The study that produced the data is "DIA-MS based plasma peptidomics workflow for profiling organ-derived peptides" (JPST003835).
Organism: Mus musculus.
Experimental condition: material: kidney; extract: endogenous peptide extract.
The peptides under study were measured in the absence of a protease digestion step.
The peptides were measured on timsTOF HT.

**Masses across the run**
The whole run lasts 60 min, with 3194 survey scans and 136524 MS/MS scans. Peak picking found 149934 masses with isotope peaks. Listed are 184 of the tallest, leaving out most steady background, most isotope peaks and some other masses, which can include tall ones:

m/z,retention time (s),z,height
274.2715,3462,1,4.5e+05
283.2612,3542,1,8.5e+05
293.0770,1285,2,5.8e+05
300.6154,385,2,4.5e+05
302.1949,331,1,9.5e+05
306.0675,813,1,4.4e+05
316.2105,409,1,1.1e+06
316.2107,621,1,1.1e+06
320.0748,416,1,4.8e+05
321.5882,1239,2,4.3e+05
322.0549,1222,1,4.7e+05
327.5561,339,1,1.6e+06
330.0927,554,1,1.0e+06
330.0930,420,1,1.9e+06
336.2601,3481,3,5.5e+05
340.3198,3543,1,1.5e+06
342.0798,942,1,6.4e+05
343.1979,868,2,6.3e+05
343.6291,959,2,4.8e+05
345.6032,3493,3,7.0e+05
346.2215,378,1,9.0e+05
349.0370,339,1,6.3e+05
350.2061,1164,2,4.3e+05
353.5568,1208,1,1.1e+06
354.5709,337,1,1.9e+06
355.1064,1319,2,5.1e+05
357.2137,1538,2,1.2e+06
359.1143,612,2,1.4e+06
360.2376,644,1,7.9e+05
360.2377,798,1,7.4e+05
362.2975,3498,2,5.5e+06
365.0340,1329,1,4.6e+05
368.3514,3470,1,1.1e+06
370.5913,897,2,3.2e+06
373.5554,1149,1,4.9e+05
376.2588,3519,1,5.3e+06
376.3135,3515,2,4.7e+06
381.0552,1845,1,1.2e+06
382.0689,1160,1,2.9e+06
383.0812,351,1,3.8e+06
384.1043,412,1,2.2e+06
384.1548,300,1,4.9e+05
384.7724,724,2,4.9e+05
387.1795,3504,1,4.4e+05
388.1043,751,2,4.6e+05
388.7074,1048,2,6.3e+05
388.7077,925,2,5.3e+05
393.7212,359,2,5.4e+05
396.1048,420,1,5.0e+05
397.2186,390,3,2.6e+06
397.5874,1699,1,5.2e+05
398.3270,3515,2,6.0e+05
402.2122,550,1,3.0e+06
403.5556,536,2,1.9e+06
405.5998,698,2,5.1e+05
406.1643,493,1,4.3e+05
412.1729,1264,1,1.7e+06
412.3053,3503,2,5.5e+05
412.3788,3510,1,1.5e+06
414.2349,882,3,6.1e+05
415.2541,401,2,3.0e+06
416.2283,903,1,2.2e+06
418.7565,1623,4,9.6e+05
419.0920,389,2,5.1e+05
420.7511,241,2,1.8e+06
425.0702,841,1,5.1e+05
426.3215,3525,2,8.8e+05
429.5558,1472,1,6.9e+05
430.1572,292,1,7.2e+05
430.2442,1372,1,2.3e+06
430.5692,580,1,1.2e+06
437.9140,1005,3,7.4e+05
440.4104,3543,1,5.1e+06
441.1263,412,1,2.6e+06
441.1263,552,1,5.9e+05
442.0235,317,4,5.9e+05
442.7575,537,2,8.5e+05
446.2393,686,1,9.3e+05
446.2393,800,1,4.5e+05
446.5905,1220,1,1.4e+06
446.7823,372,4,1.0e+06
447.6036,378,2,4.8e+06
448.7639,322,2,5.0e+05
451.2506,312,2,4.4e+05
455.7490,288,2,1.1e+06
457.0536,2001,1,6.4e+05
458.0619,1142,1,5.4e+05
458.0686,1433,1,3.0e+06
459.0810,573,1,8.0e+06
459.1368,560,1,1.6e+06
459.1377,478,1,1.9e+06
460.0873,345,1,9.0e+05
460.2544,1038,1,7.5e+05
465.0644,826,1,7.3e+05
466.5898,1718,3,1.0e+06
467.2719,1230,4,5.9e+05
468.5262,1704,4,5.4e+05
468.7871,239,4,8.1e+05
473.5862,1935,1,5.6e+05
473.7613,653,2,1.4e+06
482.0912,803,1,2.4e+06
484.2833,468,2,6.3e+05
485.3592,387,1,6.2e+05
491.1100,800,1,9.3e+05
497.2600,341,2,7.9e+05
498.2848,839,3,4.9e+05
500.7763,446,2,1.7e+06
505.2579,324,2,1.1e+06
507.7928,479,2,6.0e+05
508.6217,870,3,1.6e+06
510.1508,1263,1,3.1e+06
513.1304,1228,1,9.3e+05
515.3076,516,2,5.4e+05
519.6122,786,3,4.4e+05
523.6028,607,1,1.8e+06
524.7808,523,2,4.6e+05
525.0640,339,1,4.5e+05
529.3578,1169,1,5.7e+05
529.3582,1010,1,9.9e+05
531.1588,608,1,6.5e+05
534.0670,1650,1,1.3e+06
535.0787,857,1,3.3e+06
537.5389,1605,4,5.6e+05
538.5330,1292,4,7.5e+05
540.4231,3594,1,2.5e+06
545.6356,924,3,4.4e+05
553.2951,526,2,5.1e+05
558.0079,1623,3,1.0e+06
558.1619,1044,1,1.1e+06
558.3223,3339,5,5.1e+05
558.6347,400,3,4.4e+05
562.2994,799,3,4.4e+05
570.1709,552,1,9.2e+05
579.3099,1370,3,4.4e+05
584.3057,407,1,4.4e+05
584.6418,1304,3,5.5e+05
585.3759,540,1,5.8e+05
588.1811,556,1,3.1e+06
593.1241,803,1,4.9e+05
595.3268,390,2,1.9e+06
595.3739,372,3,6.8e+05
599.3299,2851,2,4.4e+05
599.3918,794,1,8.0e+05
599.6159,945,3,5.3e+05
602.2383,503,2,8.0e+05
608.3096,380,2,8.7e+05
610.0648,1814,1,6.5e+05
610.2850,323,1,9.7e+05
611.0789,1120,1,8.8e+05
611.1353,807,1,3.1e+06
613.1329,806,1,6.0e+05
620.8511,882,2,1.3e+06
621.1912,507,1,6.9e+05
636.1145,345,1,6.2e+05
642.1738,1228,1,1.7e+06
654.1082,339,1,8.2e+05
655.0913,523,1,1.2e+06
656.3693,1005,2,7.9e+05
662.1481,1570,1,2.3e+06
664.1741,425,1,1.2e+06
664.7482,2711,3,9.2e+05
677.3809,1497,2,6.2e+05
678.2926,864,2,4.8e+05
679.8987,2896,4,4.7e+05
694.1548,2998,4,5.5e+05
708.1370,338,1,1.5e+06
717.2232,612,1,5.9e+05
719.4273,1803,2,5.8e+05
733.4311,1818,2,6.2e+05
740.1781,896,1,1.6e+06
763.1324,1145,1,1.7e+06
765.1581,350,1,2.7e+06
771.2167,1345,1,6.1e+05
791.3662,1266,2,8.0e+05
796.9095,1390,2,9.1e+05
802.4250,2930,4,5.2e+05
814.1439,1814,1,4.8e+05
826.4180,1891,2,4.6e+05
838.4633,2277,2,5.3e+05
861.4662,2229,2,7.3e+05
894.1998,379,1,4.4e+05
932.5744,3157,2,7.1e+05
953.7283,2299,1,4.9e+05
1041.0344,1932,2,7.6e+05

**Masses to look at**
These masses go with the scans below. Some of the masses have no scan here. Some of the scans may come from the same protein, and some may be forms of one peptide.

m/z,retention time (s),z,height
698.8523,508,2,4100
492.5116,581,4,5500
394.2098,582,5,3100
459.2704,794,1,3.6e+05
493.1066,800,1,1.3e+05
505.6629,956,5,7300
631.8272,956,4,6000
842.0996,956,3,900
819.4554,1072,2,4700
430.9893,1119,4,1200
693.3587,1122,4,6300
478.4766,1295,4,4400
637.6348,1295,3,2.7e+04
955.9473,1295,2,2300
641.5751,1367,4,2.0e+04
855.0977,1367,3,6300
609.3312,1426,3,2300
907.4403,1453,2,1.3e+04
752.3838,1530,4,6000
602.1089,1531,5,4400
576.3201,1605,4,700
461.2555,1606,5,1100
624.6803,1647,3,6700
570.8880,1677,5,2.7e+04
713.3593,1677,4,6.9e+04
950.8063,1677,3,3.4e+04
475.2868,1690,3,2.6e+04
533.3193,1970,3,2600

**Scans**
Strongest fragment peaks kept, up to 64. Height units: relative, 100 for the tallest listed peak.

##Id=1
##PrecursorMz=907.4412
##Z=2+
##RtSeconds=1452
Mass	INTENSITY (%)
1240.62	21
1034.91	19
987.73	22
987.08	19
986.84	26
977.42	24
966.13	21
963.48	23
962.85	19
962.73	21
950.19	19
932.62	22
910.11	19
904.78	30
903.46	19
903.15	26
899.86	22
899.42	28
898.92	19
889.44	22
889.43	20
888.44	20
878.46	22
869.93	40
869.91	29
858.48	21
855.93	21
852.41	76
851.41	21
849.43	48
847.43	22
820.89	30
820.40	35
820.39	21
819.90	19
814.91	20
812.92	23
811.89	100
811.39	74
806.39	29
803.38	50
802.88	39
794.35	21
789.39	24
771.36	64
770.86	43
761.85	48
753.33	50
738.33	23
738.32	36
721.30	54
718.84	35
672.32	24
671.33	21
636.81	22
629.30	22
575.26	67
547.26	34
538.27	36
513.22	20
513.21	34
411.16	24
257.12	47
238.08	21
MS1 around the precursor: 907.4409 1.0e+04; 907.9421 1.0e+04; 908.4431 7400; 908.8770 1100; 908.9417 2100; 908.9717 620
Proposed sequence: NAAGNFYINDKSTGSVVG [99%]
From: Delta-1-pyrroline-5-carboxylate dehydrogenase, mitochondrial (Aldh4a1, Q8CHT0)
Labelled peaks: y9 849.43 | y10 963.48 | y16^2 814.91 | b3 257.12 | b6 575.26 | b7 738.32 | b8 851.41 | b15^2 770.86 | b16^2 820.39 | b17^2 869.93 | y16-NH3^2 806.39 | b5-NH3 411.16 | b7-NH3 721.30 | b15-H2O^2 761.85 | b16-H2O^2 811.39 | b16-NH3^2 811.89 | a6 547.26 | prec-NH3^2 898.92 | internal-NFYI 538.27 | b16^2 13C 820.89 | prec-NH3^2 13C 899.42

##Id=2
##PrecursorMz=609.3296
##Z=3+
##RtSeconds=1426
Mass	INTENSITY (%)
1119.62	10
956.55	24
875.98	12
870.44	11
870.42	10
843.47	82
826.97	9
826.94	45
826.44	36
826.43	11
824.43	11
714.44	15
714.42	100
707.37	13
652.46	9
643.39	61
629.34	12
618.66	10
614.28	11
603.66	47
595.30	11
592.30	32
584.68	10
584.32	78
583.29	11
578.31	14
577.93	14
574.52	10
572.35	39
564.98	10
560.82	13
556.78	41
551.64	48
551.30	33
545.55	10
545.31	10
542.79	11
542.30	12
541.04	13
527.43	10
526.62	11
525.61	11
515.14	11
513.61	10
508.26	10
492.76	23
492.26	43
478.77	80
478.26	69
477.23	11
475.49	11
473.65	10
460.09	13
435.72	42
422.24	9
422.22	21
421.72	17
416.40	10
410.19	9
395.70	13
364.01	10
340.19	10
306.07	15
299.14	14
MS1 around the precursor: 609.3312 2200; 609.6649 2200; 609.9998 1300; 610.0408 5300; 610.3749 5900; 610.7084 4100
Proposed sequence: MRQKYYIEAAARGLVG [99%]
From: UPF0711 protein C18orf21 homolog (Q5XFZ0)
Labelled peaks: y6 572.35 | y7 643.39 | y8 714.42 | y9 843.47 | y9^2 422.24 | y10 956.55 | y11 1119.62 | b5 707.37 | b6 870.44 | b6^2 435.72 | b7^2 492.26 | b8^2 556.78 | b9^2 592.30 | b14^2 826.44 | b15^2 875.98 | b9-H2O^2 583.29 | prec-NH3^3 603.66 | internal-YIEA 477.23 | b14^2 13C 826.94

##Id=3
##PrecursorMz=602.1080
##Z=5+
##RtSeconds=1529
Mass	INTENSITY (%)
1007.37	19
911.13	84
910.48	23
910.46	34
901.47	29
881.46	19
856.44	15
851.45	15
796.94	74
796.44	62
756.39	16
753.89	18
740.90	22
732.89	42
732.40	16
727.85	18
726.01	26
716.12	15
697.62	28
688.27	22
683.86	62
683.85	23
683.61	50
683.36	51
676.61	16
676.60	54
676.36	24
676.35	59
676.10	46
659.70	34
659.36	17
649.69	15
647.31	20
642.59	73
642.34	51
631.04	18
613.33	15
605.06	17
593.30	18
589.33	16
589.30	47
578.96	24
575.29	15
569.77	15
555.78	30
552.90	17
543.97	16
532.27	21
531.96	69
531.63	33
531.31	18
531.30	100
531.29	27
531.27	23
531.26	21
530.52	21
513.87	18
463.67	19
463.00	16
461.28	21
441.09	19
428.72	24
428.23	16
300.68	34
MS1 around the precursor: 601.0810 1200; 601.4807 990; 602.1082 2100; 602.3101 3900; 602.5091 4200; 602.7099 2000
Proposed sequence: RWTSPQVIKETHKPLGDWRYSYMQ [90%]
From: Delta-1-pyrroline-5-carboxylate dehydrogenase, mitochondrial (Aldh4a1, Q8CHT0)
Labelled peaks: b4 531.26 | b6 756.39 | b7^2 428.23 | b10^2 613.33 | b12^2 732.40 | b13^2 796.44 | b13^3 531.29 | b22^3 910.46 | b13^3 13C 531.63 | b13^2 13C 796.94

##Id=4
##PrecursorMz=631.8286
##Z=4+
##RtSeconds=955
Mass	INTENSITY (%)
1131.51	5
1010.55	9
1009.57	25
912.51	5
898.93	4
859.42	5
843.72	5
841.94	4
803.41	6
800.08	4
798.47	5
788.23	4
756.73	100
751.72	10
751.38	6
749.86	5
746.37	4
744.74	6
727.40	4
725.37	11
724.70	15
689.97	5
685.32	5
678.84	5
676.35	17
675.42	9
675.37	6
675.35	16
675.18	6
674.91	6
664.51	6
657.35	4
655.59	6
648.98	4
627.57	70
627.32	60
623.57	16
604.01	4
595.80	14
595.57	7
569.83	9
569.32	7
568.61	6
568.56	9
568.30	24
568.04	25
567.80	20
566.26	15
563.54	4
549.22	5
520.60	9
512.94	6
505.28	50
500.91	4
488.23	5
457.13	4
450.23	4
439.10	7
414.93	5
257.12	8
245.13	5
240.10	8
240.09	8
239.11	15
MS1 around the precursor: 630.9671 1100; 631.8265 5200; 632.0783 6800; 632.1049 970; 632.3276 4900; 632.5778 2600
Proposed sequence: QQPFGGARASGTNDKPGGPHYILR [90%]
From: Delta-1-pyrroline-5-carboxylate dehydrogenase, mitochondrial (Aldh4a1, Q8CHT0)
Labelled peaks: y6 798.47 | y8 912.51 | y9 1009.57 | y9^2 505.28 | y10^2 569.32 | y16^2 841.94 | y20^3 675.35 | y22^3 756.73 | y22^4 567.80 | b2 257.12 | b22^3 746.37 | y13-H2O^2 725.37 | b2-H2O 239.11 | b2-NH3 240.10 | b14-H2O^2 685.32 | b15-NH3^2 749.86 | prec-H2O^4 627.32 | prec-NH3^4 627.57 | internal-PF 245.13 | y22^4 13C 568.04 | y22^4 13C2 568.30

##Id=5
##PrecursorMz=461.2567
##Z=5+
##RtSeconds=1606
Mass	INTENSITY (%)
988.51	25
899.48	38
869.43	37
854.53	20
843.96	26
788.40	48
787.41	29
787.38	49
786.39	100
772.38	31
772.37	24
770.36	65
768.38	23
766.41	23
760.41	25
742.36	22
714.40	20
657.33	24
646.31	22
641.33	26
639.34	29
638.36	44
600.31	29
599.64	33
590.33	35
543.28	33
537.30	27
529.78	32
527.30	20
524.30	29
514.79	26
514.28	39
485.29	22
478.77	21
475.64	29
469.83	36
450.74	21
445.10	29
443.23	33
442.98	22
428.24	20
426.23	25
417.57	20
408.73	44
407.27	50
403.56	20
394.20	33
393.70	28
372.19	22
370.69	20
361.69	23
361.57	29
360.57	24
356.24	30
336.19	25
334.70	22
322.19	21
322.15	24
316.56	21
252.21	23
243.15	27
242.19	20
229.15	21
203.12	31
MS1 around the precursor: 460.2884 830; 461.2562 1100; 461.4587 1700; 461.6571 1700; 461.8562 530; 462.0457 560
Proposed sequence: ARKEWDLKPMADRAQVFLK [99%]
From: Delta-1-pyrroline-5-carboxylate dehydrogenase, mitochondrial (Aldh4a1, Q8CHT0)
Labelled peaks: y3 407.27 | y9^2 524.30 | y11^2 638.36 | b3 356.24 | b4 485.29 | b5^2 336.19 | b6 786.39 | b6^2 393.70 | b7 899.48 | b8^2 514.28 | b15^3 599.64 | y2-H2O 242.19 | b6-H2O 768.38

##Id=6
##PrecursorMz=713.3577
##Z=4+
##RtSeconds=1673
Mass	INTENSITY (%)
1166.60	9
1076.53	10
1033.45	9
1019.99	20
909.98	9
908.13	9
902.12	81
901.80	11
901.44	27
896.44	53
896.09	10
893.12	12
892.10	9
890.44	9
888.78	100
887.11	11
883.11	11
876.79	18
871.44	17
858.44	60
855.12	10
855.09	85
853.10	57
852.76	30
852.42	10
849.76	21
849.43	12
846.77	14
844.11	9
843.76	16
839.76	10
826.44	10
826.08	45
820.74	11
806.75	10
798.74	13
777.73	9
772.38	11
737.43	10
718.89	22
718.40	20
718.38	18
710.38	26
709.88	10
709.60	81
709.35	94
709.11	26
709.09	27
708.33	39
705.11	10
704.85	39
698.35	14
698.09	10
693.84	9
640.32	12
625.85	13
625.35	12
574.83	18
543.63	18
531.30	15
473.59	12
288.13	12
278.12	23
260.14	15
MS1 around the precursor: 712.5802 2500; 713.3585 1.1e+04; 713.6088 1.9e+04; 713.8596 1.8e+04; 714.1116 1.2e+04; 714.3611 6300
Proposed sequence: WTSPQVIKETHKPLGDWRYSYMQ [90%]
From: Delta-1-pyrroline-5-carboxylate dehydrogenase, mitochondrial (Aldh4a1, Q8CHT0)
Labelled peaks: y2 278.12 | y7 1033.45 | y11^2 708.33 | y12^2 772.38 | y16^2 1019.99 | y17^2 1076.53 | y20^3 826.08 | y21^3 855.09 | y22^3 888.78 | b2 288.13 | b12^2 718.38 | b21^3 858.44 | b22^3 902.12 | b12-NH3^2 709.88 | a2 260.14 | prec-NH3^4 709.11 | b12^2 13C 718.89

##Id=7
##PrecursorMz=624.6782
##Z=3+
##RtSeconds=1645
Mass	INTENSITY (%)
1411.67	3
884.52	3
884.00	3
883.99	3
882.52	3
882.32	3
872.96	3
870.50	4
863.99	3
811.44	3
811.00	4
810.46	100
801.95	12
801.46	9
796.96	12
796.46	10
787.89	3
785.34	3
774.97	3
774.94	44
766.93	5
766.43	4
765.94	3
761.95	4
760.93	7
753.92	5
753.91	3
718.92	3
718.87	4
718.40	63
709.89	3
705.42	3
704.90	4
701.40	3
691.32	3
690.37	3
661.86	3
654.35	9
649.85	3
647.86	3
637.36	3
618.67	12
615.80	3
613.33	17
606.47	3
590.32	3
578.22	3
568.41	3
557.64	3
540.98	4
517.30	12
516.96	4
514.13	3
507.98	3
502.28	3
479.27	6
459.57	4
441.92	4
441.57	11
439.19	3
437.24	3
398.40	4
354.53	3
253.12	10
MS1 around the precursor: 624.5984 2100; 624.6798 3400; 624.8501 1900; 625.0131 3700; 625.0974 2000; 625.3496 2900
Proposed sequence: KHTSSLKVTNEPILAFS [99%]
From: Delta-1-pyrroline-5-carboxylate dehydrogenase, mitochondrial (Aldh4a1, Q8CHT0)
Labelled peaks: y2 253.12 | y4 437.24 | y13^2 709.89 | b6 654.35 | b11^2 613.33 | b12^2 661.86 | b13^2 718.40 | b14^2 774.94 | b15^2 810.46 | b16^2 883.99 | b14-H2O^2 765.94 | b14-NH3^2 766.43 | b15-H2O^2 801.46 | b15-NH3^2 801.95 | prec-H2O^3 618.67 | b14-NH3^2 13C 766.93

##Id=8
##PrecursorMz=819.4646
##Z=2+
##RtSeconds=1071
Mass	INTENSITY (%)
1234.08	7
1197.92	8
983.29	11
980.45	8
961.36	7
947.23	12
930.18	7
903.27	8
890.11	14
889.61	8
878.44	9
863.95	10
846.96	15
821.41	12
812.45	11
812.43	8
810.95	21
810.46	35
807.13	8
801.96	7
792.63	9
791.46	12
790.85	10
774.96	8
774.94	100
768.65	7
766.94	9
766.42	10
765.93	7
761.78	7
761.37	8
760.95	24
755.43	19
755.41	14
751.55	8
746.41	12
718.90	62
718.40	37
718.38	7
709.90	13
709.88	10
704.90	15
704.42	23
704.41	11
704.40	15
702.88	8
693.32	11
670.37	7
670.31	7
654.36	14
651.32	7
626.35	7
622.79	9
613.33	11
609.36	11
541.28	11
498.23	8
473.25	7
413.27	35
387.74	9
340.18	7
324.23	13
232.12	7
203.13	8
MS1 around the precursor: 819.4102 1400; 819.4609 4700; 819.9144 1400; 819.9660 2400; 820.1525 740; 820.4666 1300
Against scan 7, the neutral mass is about 234.10 Da lighter. The peaks in common include scan 7's b6, b11^2, b13^2 and b14^2.
Proposed sequence: KHTSSLKVTNEPILA [90%]
From: Delta-1-pyrroline-5-carboxylate dehydrogenase, mitochondrial (Aldh4a1, Q8CHT0)
Labelled peaks: y4 413.27 | y14^2 755.41 | b5 541.28 | b6 654.36 | b11^2 613.33 | b13^2 718.40 | b14^2 774.94 | y14-H2O^2 746.41 | b13-NH3^2 709.88 | b14-H2O^2 765.93 | b14-NH3^2 766.42 | prec-H2O^2 810.46 | prec-NH3^2 810.95 | b13^2 13C 718.90

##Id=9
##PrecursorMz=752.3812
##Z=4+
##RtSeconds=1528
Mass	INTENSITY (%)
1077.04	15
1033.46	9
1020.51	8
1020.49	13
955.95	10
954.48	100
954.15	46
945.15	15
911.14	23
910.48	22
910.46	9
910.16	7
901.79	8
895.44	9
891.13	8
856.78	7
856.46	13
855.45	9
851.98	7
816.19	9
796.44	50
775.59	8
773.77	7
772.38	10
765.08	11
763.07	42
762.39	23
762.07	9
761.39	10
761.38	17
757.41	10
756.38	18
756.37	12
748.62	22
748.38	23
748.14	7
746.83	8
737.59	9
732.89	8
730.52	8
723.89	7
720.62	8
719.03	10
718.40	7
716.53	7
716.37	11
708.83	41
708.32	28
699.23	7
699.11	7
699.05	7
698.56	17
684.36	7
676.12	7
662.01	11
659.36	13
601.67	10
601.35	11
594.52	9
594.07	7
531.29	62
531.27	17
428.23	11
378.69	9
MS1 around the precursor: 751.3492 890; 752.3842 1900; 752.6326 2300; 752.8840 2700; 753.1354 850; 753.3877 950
Same neutral mass as scan 3, at another charge and at about the same time. Shared peaks include scan 3's b4, b6, b7^2, b13^2, b13^3 and b22^3.
Proposed sequence: RWTSPQVIKETHKPLGDWRYSYMQ [90%]
From: Delta-1-pyrroline-5-carboxylate dehydrogenase, mitochondrial (Aldh4a1, Q8CHT0)
Labelled peaks: y7 1033.46 | y11^2 708.32 | y12^2 772.38 | y15^2 955.95 | b4 531.27 | b6 756.38 | b6^2 378.69 | b7 855.45 | b7^2 428.23 | b13^2 796.44 | b13^3 531.29 | b15^3 601.35 | b22^3 910.48 | b23^3 954.15 | b12-NH3^2 723.89 | y11^2 13C 708.83 | b23^3 13C 954.48

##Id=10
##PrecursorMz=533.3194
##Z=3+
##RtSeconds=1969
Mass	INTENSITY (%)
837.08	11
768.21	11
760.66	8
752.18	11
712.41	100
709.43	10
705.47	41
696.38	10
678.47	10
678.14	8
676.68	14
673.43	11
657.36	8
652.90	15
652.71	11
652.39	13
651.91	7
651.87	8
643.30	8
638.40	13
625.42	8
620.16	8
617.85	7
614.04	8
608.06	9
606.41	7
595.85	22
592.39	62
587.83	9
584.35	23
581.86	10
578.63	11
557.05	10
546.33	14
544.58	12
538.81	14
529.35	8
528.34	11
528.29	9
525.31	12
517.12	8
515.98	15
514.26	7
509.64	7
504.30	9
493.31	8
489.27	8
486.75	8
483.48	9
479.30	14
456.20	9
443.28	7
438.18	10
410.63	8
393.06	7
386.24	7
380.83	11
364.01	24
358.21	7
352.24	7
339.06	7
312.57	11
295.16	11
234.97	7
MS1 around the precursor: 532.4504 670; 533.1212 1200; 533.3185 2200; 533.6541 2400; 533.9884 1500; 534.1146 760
Proposed sequence: NSRLLQPPKGVLLY [90%]
From: Outer mitochondrial transmembrane helix translocase (Atad1, Q9D5T0)
Labelled peaks: y2 295.16 | b5 584.35 | b6 712.41 | b10^2 546.33 | b11^2 595.85 | b12^2 652.39 | internal-PPKGV 479.30

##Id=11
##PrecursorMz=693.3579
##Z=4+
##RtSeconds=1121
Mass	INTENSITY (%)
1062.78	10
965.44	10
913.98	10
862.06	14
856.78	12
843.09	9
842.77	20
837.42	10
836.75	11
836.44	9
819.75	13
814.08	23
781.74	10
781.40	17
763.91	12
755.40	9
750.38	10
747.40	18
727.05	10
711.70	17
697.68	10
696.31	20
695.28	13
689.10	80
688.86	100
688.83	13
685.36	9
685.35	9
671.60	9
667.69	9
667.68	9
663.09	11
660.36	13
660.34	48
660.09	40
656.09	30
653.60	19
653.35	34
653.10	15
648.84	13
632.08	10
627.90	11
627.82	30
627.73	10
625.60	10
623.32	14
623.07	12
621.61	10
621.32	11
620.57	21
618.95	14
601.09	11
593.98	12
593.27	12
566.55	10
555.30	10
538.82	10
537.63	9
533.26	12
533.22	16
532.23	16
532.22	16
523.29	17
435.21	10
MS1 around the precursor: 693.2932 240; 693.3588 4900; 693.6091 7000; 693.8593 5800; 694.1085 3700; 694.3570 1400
Proposed sequence: no confident match

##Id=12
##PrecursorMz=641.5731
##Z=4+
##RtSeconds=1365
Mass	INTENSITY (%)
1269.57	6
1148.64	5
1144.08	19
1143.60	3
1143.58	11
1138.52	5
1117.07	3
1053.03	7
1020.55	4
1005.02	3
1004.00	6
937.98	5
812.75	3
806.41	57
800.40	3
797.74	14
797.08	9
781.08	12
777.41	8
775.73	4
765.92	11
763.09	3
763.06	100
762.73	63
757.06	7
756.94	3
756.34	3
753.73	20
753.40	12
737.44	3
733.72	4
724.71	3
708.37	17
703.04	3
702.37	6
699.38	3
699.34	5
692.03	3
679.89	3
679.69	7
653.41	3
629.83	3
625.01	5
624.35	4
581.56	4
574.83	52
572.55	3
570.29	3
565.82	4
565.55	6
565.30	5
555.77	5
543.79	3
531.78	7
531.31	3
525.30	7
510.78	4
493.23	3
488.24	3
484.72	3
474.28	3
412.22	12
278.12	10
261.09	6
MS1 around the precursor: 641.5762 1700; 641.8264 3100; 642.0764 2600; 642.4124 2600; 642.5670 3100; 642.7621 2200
Relative to scan 6, this peptide measures about 287.14 Da lighter. Shared peaks include scan 6's y2. Moved by the same mass, divided by the ion's charge: scan 6's b12^2 to 574.83 (b10^2 here), b21^3 to 762.73 (b19^3 here), b22^3 to 806.41 (b20^3 here).
Proposed sequence: SPQVIKETHKPLGDWRYSYMQ [99%]
From: Delta-1-pyrroline-5-carboxylate dehydrogenase, mitochondrial (Aldh4a1, Q8CHT0)
Labelled peaks: y2 278.12 | b4 412.22 | b5 525.30 | b6 653.41 | b9 1020.55 | b9^2 510.78 | b10 1148.64 | b10^2 574.83 | b12^2 679.89 | b14^2 765.92 | b16^3 625.01 | b18^3 708.37 | b19^2 1143.58 | b19^3 762.73 | b20^3 806.41 | y2-NH3 261.09 | y18-H2O^2 1117.07 | b10-H2O^2 565.82 | b18-H2O^2 1053.03 | b19^3 13C 763.06 | b19^2 13C 1144.08

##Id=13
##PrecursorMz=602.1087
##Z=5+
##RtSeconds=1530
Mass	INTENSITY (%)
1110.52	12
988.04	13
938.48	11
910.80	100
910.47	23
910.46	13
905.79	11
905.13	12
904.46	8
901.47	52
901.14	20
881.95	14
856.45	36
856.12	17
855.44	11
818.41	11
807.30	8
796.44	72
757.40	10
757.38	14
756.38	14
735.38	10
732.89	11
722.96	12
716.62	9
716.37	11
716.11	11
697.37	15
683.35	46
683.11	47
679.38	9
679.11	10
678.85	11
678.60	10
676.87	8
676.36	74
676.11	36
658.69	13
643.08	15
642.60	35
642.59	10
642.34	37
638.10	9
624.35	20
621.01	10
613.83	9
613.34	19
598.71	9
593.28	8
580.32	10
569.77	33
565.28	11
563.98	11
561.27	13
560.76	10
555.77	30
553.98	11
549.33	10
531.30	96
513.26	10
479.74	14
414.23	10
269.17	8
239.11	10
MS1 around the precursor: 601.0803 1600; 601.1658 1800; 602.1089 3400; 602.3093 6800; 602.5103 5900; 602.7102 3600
The same precursor as scan 3 and at about the same time. Shared peaks include that scan's b6, b10^2, b13^2, b13^3 and b22^3.
Proposed sequence: RWTSPQVIKETHKPLGDWRYSYMQ [90%]
From: Delta-1-pyrroline-5-carboxylate dehydrogenase, mitochondrial (Aldh4a1, Q8CHT0)
Labelled peaks: b6 756.38 | b7 855.44 | b10^2 613.34 | b13^2 796.44 | b13^3 531.30 | b17^3 658.69 | b21^3 856.12 | b22^3 910.47 | b4-H2O 513.26 | prec-NH3^5 598.71 | internal-WRYS 593.28 | b21^3 13C 856.45

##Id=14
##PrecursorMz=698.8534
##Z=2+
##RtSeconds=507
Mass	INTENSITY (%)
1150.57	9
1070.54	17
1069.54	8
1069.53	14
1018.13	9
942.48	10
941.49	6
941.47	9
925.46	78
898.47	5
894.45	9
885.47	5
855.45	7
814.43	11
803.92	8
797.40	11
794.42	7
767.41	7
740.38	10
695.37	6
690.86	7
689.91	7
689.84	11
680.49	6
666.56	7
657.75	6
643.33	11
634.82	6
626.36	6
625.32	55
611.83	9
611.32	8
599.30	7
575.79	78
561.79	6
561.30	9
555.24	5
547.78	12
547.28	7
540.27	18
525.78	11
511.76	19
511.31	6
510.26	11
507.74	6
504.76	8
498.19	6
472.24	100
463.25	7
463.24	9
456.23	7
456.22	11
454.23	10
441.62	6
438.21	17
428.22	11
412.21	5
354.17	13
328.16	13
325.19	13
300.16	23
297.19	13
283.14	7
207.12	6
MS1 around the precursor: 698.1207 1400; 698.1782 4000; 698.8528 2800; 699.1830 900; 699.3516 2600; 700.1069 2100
Proposed sequence: AGAGAGAGARGGAPAGVE [99%]
From: Mitochondrial carrier homolog 1 (Mtch1, Q791T5)
Labelled peaks: y5 472.24 | y11 941.47 | y13 1069.54 | y15^2 599.30 | y16^2 634.82 | b5 328.16 | b7 456.22 | b10 740.38 | b11 797.40 | b13 925.46 | b13^2 463.24 | b14^2 511.76 | b15^2 547.28 | b16 1150.57 | b16^2 575.79 | b17^2 625.32 | y5-H2O 454.23 | y14-H2O^2 561.79 | b7-H2O 438.21 | prec-H2O^2 689.84 | internal-GGAP 283.14 | internal-PAGV 325.19 | y11 13C 942.48

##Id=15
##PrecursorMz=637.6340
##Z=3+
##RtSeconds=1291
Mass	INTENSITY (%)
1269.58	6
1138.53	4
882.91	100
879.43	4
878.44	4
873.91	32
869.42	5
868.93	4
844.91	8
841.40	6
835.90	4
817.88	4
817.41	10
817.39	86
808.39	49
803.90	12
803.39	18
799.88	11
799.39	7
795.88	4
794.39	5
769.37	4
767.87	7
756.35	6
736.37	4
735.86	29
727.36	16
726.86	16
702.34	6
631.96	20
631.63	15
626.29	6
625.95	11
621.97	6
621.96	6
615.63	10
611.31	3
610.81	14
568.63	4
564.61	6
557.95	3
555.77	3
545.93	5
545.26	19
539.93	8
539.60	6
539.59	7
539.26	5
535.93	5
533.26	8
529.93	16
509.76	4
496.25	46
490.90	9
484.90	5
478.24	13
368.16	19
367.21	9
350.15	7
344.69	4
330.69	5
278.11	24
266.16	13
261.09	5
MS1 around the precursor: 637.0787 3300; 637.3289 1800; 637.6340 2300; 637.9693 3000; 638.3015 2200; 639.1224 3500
Relative to scan 12, this peptide measures about 652.38 Da lighter. Shared peaks include scan 12's y2. Shifted by that mass, divided by the ion's charge: that scan's b9 to 368.16 (b3 here), b10 to 496.25 (b4 here), b19^2 to 817.39 (b13^2 here).
Proposed sequence: ETHKPLGDWRYSYMQ [99%]
From: Delta-1-pyrroline-5-carboxylate dehydrogenase, mitochondrial (Aldh4a1, Q8CHT0)
Labelled peaks: y2 278.11 | b3 368.16 | b4 496.25 | b8 878.44 | b10^2 610.81 | b12^2 735.86 | b13^2 817.39 | b14^2 882.91 | y2-NH3 261.09 | b3-H2O 350.15 | b4-H2O 478.24 | b6-H2O^2 344.69 | b12-H2O^2 726.86 | b12-NH3^2 727.36 | b13-H2O^2 808.39 | b14-H2O^2 873.91 | prec-H2O^3 631.63 | prec-NH3^3 631.96 | internal-HK 266.16 | internal-THK 367.21

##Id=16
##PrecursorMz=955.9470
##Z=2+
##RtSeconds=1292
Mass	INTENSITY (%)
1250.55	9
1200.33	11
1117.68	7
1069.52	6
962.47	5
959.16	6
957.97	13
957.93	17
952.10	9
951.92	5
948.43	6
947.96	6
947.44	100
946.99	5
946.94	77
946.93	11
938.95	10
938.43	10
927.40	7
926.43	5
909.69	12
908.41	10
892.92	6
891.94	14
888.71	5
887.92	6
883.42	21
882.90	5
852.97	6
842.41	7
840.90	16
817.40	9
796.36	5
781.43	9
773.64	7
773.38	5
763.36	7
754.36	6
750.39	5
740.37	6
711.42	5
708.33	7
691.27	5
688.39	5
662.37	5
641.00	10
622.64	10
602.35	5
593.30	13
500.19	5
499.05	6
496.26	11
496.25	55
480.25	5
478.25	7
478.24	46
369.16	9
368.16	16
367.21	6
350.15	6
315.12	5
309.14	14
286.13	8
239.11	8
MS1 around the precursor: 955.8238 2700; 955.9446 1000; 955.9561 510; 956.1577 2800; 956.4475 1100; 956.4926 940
Same neutral mass as scan 15, in a different charge state and at about the same time. The peaks in common include scan 15's b3, b4, b13^2 and b14^2.
Proposed sequence: ETHKPLGDWRYSYMQ [95%]
From: Delta-1-pyrroline-5-carboxylate dehydrogenase, mitochondrial (Aldh4a1, Q8CHT0)
Labelled peaks: y5 691.27 | y11^2 708.33 | y13^2 840.90 | b3 368.16 | b4 496.25 | b5 593.30 | b13^2 817.40 | b14^2 882.90 | y12-H2O^2 763.36 | b3-H2O 350.15 | b4-H2O 478.24 | b6-H2O 688.39 | prec-H2O^2 946.94 | prec-NH3^2 947.44 | internal-THK 367.21

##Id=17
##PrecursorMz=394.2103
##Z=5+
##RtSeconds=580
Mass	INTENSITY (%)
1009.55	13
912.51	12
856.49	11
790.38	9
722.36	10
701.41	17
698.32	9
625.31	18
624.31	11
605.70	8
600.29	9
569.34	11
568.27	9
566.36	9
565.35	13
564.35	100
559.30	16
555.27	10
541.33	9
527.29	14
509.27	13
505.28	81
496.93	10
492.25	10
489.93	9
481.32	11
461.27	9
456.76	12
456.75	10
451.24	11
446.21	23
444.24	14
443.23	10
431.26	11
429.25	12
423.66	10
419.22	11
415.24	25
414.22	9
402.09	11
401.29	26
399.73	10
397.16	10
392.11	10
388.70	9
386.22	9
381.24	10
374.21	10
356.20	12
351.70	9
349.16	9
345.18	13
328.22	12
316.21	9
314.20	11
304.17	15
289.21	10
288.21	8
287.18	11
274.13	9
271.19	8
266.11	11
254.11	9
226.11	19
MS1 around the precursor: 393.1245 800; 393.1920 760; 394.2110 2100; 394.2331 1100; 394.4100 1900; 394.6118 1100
Relative to scan 4, the neutral mass is about 557.27 Da lighter. Shared peaks include that scan's y8, y9 and y9^2.
Proposed sequence: GARASGTNDKPGGPHYILR [99%]
From: Delta-1-pyrroline-5-carboxylate dehydrogenase, mitochondrial (Aldh4a1, Q8CHT0)
Labelled peaks: y2 288.21 | y3 401.29 | y4 564.35 | y5 701.41 | y6^2 399.73 | y8 912.51 | y8^2 456.76 | y9 1009.55 | y9^2 505.28 | y13^3 489.93 | b4 356.20 | b5 443.23 | b8-NH3 698.32 | b14-NH3^2 625.31 | internal-GGPH 349.16 | internal-PGGPH 446.21

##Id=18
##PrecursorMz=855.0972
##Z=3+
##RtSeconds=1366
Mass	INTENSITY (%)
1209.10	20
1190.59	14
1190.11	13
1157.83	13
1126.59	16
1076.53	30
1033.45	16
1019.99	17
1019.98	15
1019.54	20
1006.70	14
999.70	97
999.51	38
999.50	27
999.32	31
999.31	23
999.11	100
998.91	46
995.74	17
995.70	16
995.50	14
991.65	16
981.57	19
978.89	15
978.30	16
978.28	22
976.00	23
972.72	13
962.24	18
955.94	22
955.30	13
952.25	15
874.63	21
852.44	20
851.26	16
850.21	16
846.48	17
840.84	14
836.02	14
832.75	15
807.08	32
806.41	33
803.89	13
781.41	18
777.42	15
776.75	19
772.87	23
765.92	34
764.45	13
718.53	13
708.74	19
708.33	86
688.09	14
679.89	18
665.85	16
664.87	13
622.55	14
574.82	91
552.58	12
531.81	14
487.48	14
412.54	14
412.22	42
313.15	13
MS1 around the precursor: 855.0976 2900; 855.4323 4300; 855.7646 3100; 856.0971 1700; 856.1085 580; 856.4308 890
The same neutral mass as scan 12, in a different charge state and at about the same time. The peaks in common include scan 12's b4, b10^2, b12^2 and b14^2.
Proposed sequence: SPQVIKETHKPLGDWRYSYMQ [90%]
From: Delta-1-pyrroline-5-carboxylate dehydrogenase, mitochondrial (Aldh4a1, Q8CHT0)
Labelled peaks: y7 1033.45 | y11^2 708.33 | y15^2 955.94 | y16^2 1019.99 | y17^2 1076.53 | y19^2 1190.11 | b3 313.15 | b4 412.22 | b10^2 574.82 | b12^2 679.89 | b14^2 765.92 | b20^2 1209.10

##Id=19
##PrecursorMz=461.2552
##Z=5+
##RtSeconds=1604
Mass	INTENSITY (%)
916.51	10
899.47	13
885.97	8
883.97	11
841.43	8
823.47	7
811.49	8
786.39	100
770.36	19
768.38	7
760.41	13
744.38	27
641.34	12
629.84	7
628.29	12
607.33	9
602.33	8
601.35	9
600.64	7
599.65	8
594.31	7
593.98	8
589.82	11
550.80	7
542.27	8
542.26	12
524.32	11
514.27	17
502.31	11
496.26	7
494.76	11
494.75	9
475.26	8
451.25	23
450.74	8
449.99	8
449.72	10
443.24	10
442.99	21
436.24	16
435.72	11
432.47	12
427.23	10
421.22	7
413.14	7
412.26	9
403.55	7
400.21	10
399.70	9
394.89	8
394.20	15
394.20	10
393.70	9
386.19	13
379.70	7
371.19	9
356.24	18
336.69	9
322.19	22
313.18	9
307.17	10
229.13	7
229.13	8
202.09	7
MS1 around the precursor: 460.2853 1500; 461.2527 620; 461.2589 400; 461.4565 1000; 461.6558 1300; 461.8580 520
The same precursor as scan 5 and at about the same time. The peaks in common include that scan's b3, b6, b6^2, b7 and b15^3.
Proposed sequence: ARKEWDLKPMADRAQVFLK [90%]
From: Delta-1-pyrroline-5-carboxylate dehydrogenase, mitochondrial (Aldh4a1, Q8CHT0)
Labelled peaks: y10^2 589.82 | b3 356.24 | b6 786.39 | b6^2 393.70 | b7 899.47 | b15^3 599.65 | y11-NH3^2 629.84 | b6-H2O 768.38

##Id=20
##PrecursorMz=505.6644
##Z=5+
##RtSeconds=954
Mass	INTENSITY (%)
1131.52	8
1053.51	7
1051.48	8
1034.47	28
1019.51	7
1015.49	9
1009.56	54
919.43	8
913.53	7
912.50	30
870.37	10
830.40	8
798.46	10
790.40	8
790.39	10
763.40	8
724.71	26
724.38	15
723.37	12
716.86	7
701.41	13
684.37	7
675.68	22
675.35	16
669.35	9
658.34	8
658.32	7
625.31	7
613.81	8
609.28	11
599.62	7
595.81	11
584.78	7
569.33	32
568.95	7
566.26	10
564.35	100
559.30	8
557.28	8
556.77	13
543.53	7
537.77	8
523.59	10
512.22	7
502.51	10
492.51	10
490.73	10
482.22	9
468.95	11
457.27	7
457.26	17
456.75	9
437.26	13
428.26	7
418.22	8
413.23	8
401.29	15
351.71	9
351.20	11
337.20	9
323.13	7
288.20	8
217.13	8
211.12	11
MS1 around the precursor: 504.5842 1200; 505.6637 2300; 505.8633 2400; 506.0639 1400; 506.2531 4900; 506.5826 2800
The same neutral mass as scan 4, at another charge and at about the same time. Shared peaks include that scan's y6, y8, y9, y10^2 and y20^3.
Proposed sequence: QQPFGGARASGTNDKPGGPHYILR [90%]
From: Delta-1-pyrroline-5-carboxylate dehydrogenase, mitochondrial (Aldh4a1, Q8CHT0)
Labelled peaks: y2 288.20 | y3 401.29 | y4 564.35 | y5 701.41 | y5^2 351.20 | y6 798.46 | y8 912.50 | y8^2 456.75 | y9 1009.56 | y9^3 337.20 | y10^2 569.33 | y20^3 675.35 | y21^3 724.38 | b17^3 557.28 | y5-NH3 684.37 | b21-H2O^2 1053.51 | internal-PGGPHY 609.28 | y20^3 13C 675.68 | y21^3 13C 724.71

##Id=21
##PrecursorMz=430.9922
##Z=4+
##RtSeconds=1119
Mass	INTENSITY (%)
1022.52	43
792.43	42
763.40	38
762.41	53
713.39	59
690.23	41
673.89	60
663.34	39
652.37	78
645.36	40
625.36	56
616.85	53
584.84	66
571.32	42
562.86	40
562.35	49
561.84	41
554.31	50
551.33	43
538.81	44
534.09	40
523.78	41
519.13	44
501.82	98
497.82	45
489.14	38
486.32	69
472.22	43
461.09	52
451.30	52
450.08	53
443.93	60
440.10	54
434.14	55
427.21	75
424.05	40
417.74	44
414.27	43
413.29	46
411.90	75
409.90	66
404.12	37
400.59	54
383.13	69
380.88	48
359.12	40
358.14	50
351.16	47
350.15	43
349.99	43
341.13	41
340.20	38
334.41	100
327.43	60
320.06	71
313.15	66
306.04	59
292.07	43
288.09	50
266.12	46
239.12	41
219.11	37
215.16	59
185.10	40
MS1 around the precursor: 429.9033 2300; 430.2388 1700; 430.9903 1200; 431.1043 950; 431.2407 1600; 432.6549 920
Proposed sequence: WTSPQVIKETHKPLG [90%]
From: Delta-1-pyrroline-5-carboxylate dehydrogenase, mitochondrial (Aldh4a1, Q8CHT0)
Labelled peaks: y4 414.27 | y5 551.33 | y6 652.37 | y11^2 625.36 | y12^2 673.89 | b4 472.22 | y7-H2O 763.40 | y11-NH3^2 616.85

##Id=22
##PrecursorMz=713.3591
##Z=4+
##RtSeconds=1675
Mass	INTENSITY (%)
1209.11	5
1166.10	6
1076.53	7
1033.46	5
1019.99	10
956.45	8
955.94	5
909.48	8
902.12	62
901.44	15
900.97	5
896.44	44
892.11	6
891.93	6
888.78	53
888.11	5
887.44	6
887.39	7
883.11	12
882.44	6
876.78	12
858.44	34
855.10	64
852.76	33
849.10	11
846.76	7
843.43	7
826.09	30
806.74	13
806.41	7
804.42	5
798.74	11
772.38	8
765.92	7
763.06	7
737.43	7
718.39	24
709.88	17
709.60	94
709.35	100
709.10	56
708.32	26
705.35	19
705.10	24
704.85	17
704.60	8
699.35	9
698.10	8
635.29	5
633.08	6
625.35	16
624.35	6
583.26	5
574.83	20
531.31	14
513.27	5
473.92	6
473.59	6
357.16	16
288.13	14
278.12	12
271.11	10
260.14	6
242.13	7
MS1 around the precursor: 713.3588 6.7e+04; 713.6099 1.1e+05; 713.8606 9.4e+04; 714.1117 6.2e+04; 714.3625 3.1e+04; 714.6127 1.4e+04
The same precursor as scan 6 and at about the same time. The peaks in common include that scan's y7, y11^2, y12^2, y16^2, y17^2, y20^3, y21^3 and y22^3.
Proposed sequence: WTSPQVIKETHKPLGDWRYSYMQ [99%]
From: Delta-1-pyrroline-5-carboxylate dehydrogenase, mitochondrial (Aldh4a1, Q8CHT0)
Labelled peaks: y2 278.12 | y7 1033.46 | y11^2 708.32 | y12^2 772.38 | y15^2 955.94 | y16^2 1019.99 | y17^2 1076.53 | y20^3 826.09 | y21^3 855.10 | y22^3 888.78 | b2 288.13 | b6 699.35 | b12^2 718.39 | b16^2 909.48 | b21^3 858.44 | b22^3 902.12 | b3-H2O 357.16 | b5-NH3 583.26 | b12-NH3^2 709.88 | b16-NH3^2 900.97 | a2 260.14 | prec-NH3^4 709.10 | prec-NH3^4 13C 709.35 | prec-NH3^4 13C2 709.60 | y15^2 13C 956.45

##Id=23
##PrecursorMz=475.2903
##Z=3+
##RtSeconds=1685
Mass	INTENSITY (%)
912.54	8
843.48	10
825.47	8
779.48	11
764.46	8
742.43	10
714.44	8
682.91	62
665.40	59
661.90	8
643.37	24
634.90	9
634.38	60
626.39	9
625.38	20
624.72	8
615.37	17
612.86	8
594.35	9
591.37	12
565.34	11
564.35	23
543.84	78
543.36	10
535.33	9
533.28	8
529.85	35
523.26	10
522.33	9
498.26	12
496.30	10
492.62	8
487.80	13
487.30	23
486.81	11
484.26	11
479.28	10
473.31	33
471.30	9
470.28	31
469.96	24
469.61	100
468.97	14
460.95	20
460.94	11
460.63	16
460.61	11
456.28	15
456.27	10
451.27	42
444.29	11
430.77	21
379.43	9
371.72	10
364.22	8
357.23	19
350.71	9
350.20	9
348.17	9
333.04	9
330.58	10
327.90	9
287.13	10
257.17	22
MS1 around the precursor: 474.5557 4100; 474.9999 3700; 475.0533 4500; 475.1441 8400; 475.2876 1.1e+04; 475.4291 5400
Proposed sequence: RSLRFVTLLYR [99%]
From: Lysosomal acid phosphatase (Acp2, P24638)
Labelled peaks: y3 451.27 | y4 564.35 | y5 665.40 | y6 764.46 | y7^2 456.27 | y10^2 634.38 | b3 357.23 | b4^2 257.17 | b7^2 430.77 | b8^2 487.30 | b9^2 543.84 | b10^2 625.38 | b4-NH3 496.30 | b5-NH3 643.37 | b6-NH3 742.43 | b6-NH3^2 371.72 | b7-NH3 843.48 | b9-NH3^2 535.33 | prec-NH3^3 469.61

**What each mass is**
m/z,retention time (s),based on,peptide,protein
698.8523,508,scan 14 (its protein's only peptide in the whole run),AGAGAGAGARGGAPAGVE,Mtch1 (rests on one peptide)
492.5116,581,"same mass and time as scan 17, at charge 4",GARASGTNDKPGGPHYILR,Aldh4a1
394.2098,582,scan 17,GARASGTNDKPGGPHYILR,Aldh4a1
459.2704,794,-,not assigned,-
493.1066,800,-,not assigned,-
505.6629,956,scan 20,QQPFGGARASGTNDKPGGPHYILR,Aldh4a1
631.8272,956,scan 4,QQPFGGARASGTNDKPGGPHYILR,Aldh4a1
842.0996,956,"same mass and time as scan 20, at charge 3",QQPFGGARASGTNDKPGGPHYILR,Aldh4a1
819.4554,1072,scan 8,KHTSSLKVTNEPILA,Aldh4a1
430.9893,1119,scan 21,WTSPQVIKETHKPLG,Aldh4a1
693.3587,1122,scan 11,not assigned,-
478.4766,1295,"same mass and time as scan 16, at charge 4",ETHKPLGDWRYSYMQ,Aldh4a1
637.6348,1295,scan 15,ETHKPLGDWRYSYMQ,Aldh4a1
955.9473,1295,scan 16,ETHKPLGDWRYSYMQ,Aldh4a1
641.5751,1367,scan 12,SPQVIKETHKPLGDWRYSYMQ,Aldh4a1
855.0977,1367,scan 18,SPQVIKETHKPLGDWRYSYMQ,Aldh4a1
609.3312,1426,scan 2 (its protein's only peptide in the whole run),MRQKYYIEAAARGLVG,UPF0711 protein C18orf21 homolog (Q5XFZ0) (rests on one peptide)
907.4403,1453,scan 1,NAAGNFYINDKSTGSVVG,Aldh4a1
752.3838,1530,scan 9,RWTSPQVIKETHKPLGDWRYSYMQ,Aldh4a1
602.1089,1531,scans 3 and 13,RWTSPQVIKETHKPLGDWRYSYMQ,Aldh4a1
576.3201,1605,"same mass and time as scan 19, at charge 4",ARKEWDLKPMADRAQVFLK,Aldh4a1
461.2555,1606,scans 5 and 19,ARKEWDLKPMADRAQVFLK,Aldh4a1
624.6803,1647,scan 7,KHTSSLKVTNEPILAFS,Aldh4a1
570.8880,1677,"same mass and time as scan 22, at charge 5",WTSPQVIKETHKPLGDWRYSYMQ,Aldh4a1
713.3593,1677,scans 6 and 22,WTSPQVIKETHKPLGDWRYSYMQ,Aldh4a1
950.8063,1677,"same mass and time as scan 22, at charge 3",WTSPQVIKETHKPLGDWRYSYMQ,Aldh4a1
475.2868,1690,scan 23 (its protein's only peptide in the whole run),RSLRFVTLLYR,Acp2 (rests on one peptide)
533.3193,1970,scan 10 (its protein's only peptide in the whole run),NSRLLQPPKGVLLY,Atad1 (rests on one peptide)

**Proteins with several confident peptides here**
- Scans 1, 3, 4, 5, 6, 7, 8, 9, 12, 13, 15, 16, 17, 18, 19, 20, 21 and 22: 11 peptides of Delta-1-pyrroline-5-carboxylate dehydrogenase, mitochondrial (Aldh4a1, Q8CHT0). These scans cover residues 24-40, 111-129 and 498-562 of its 562 residues.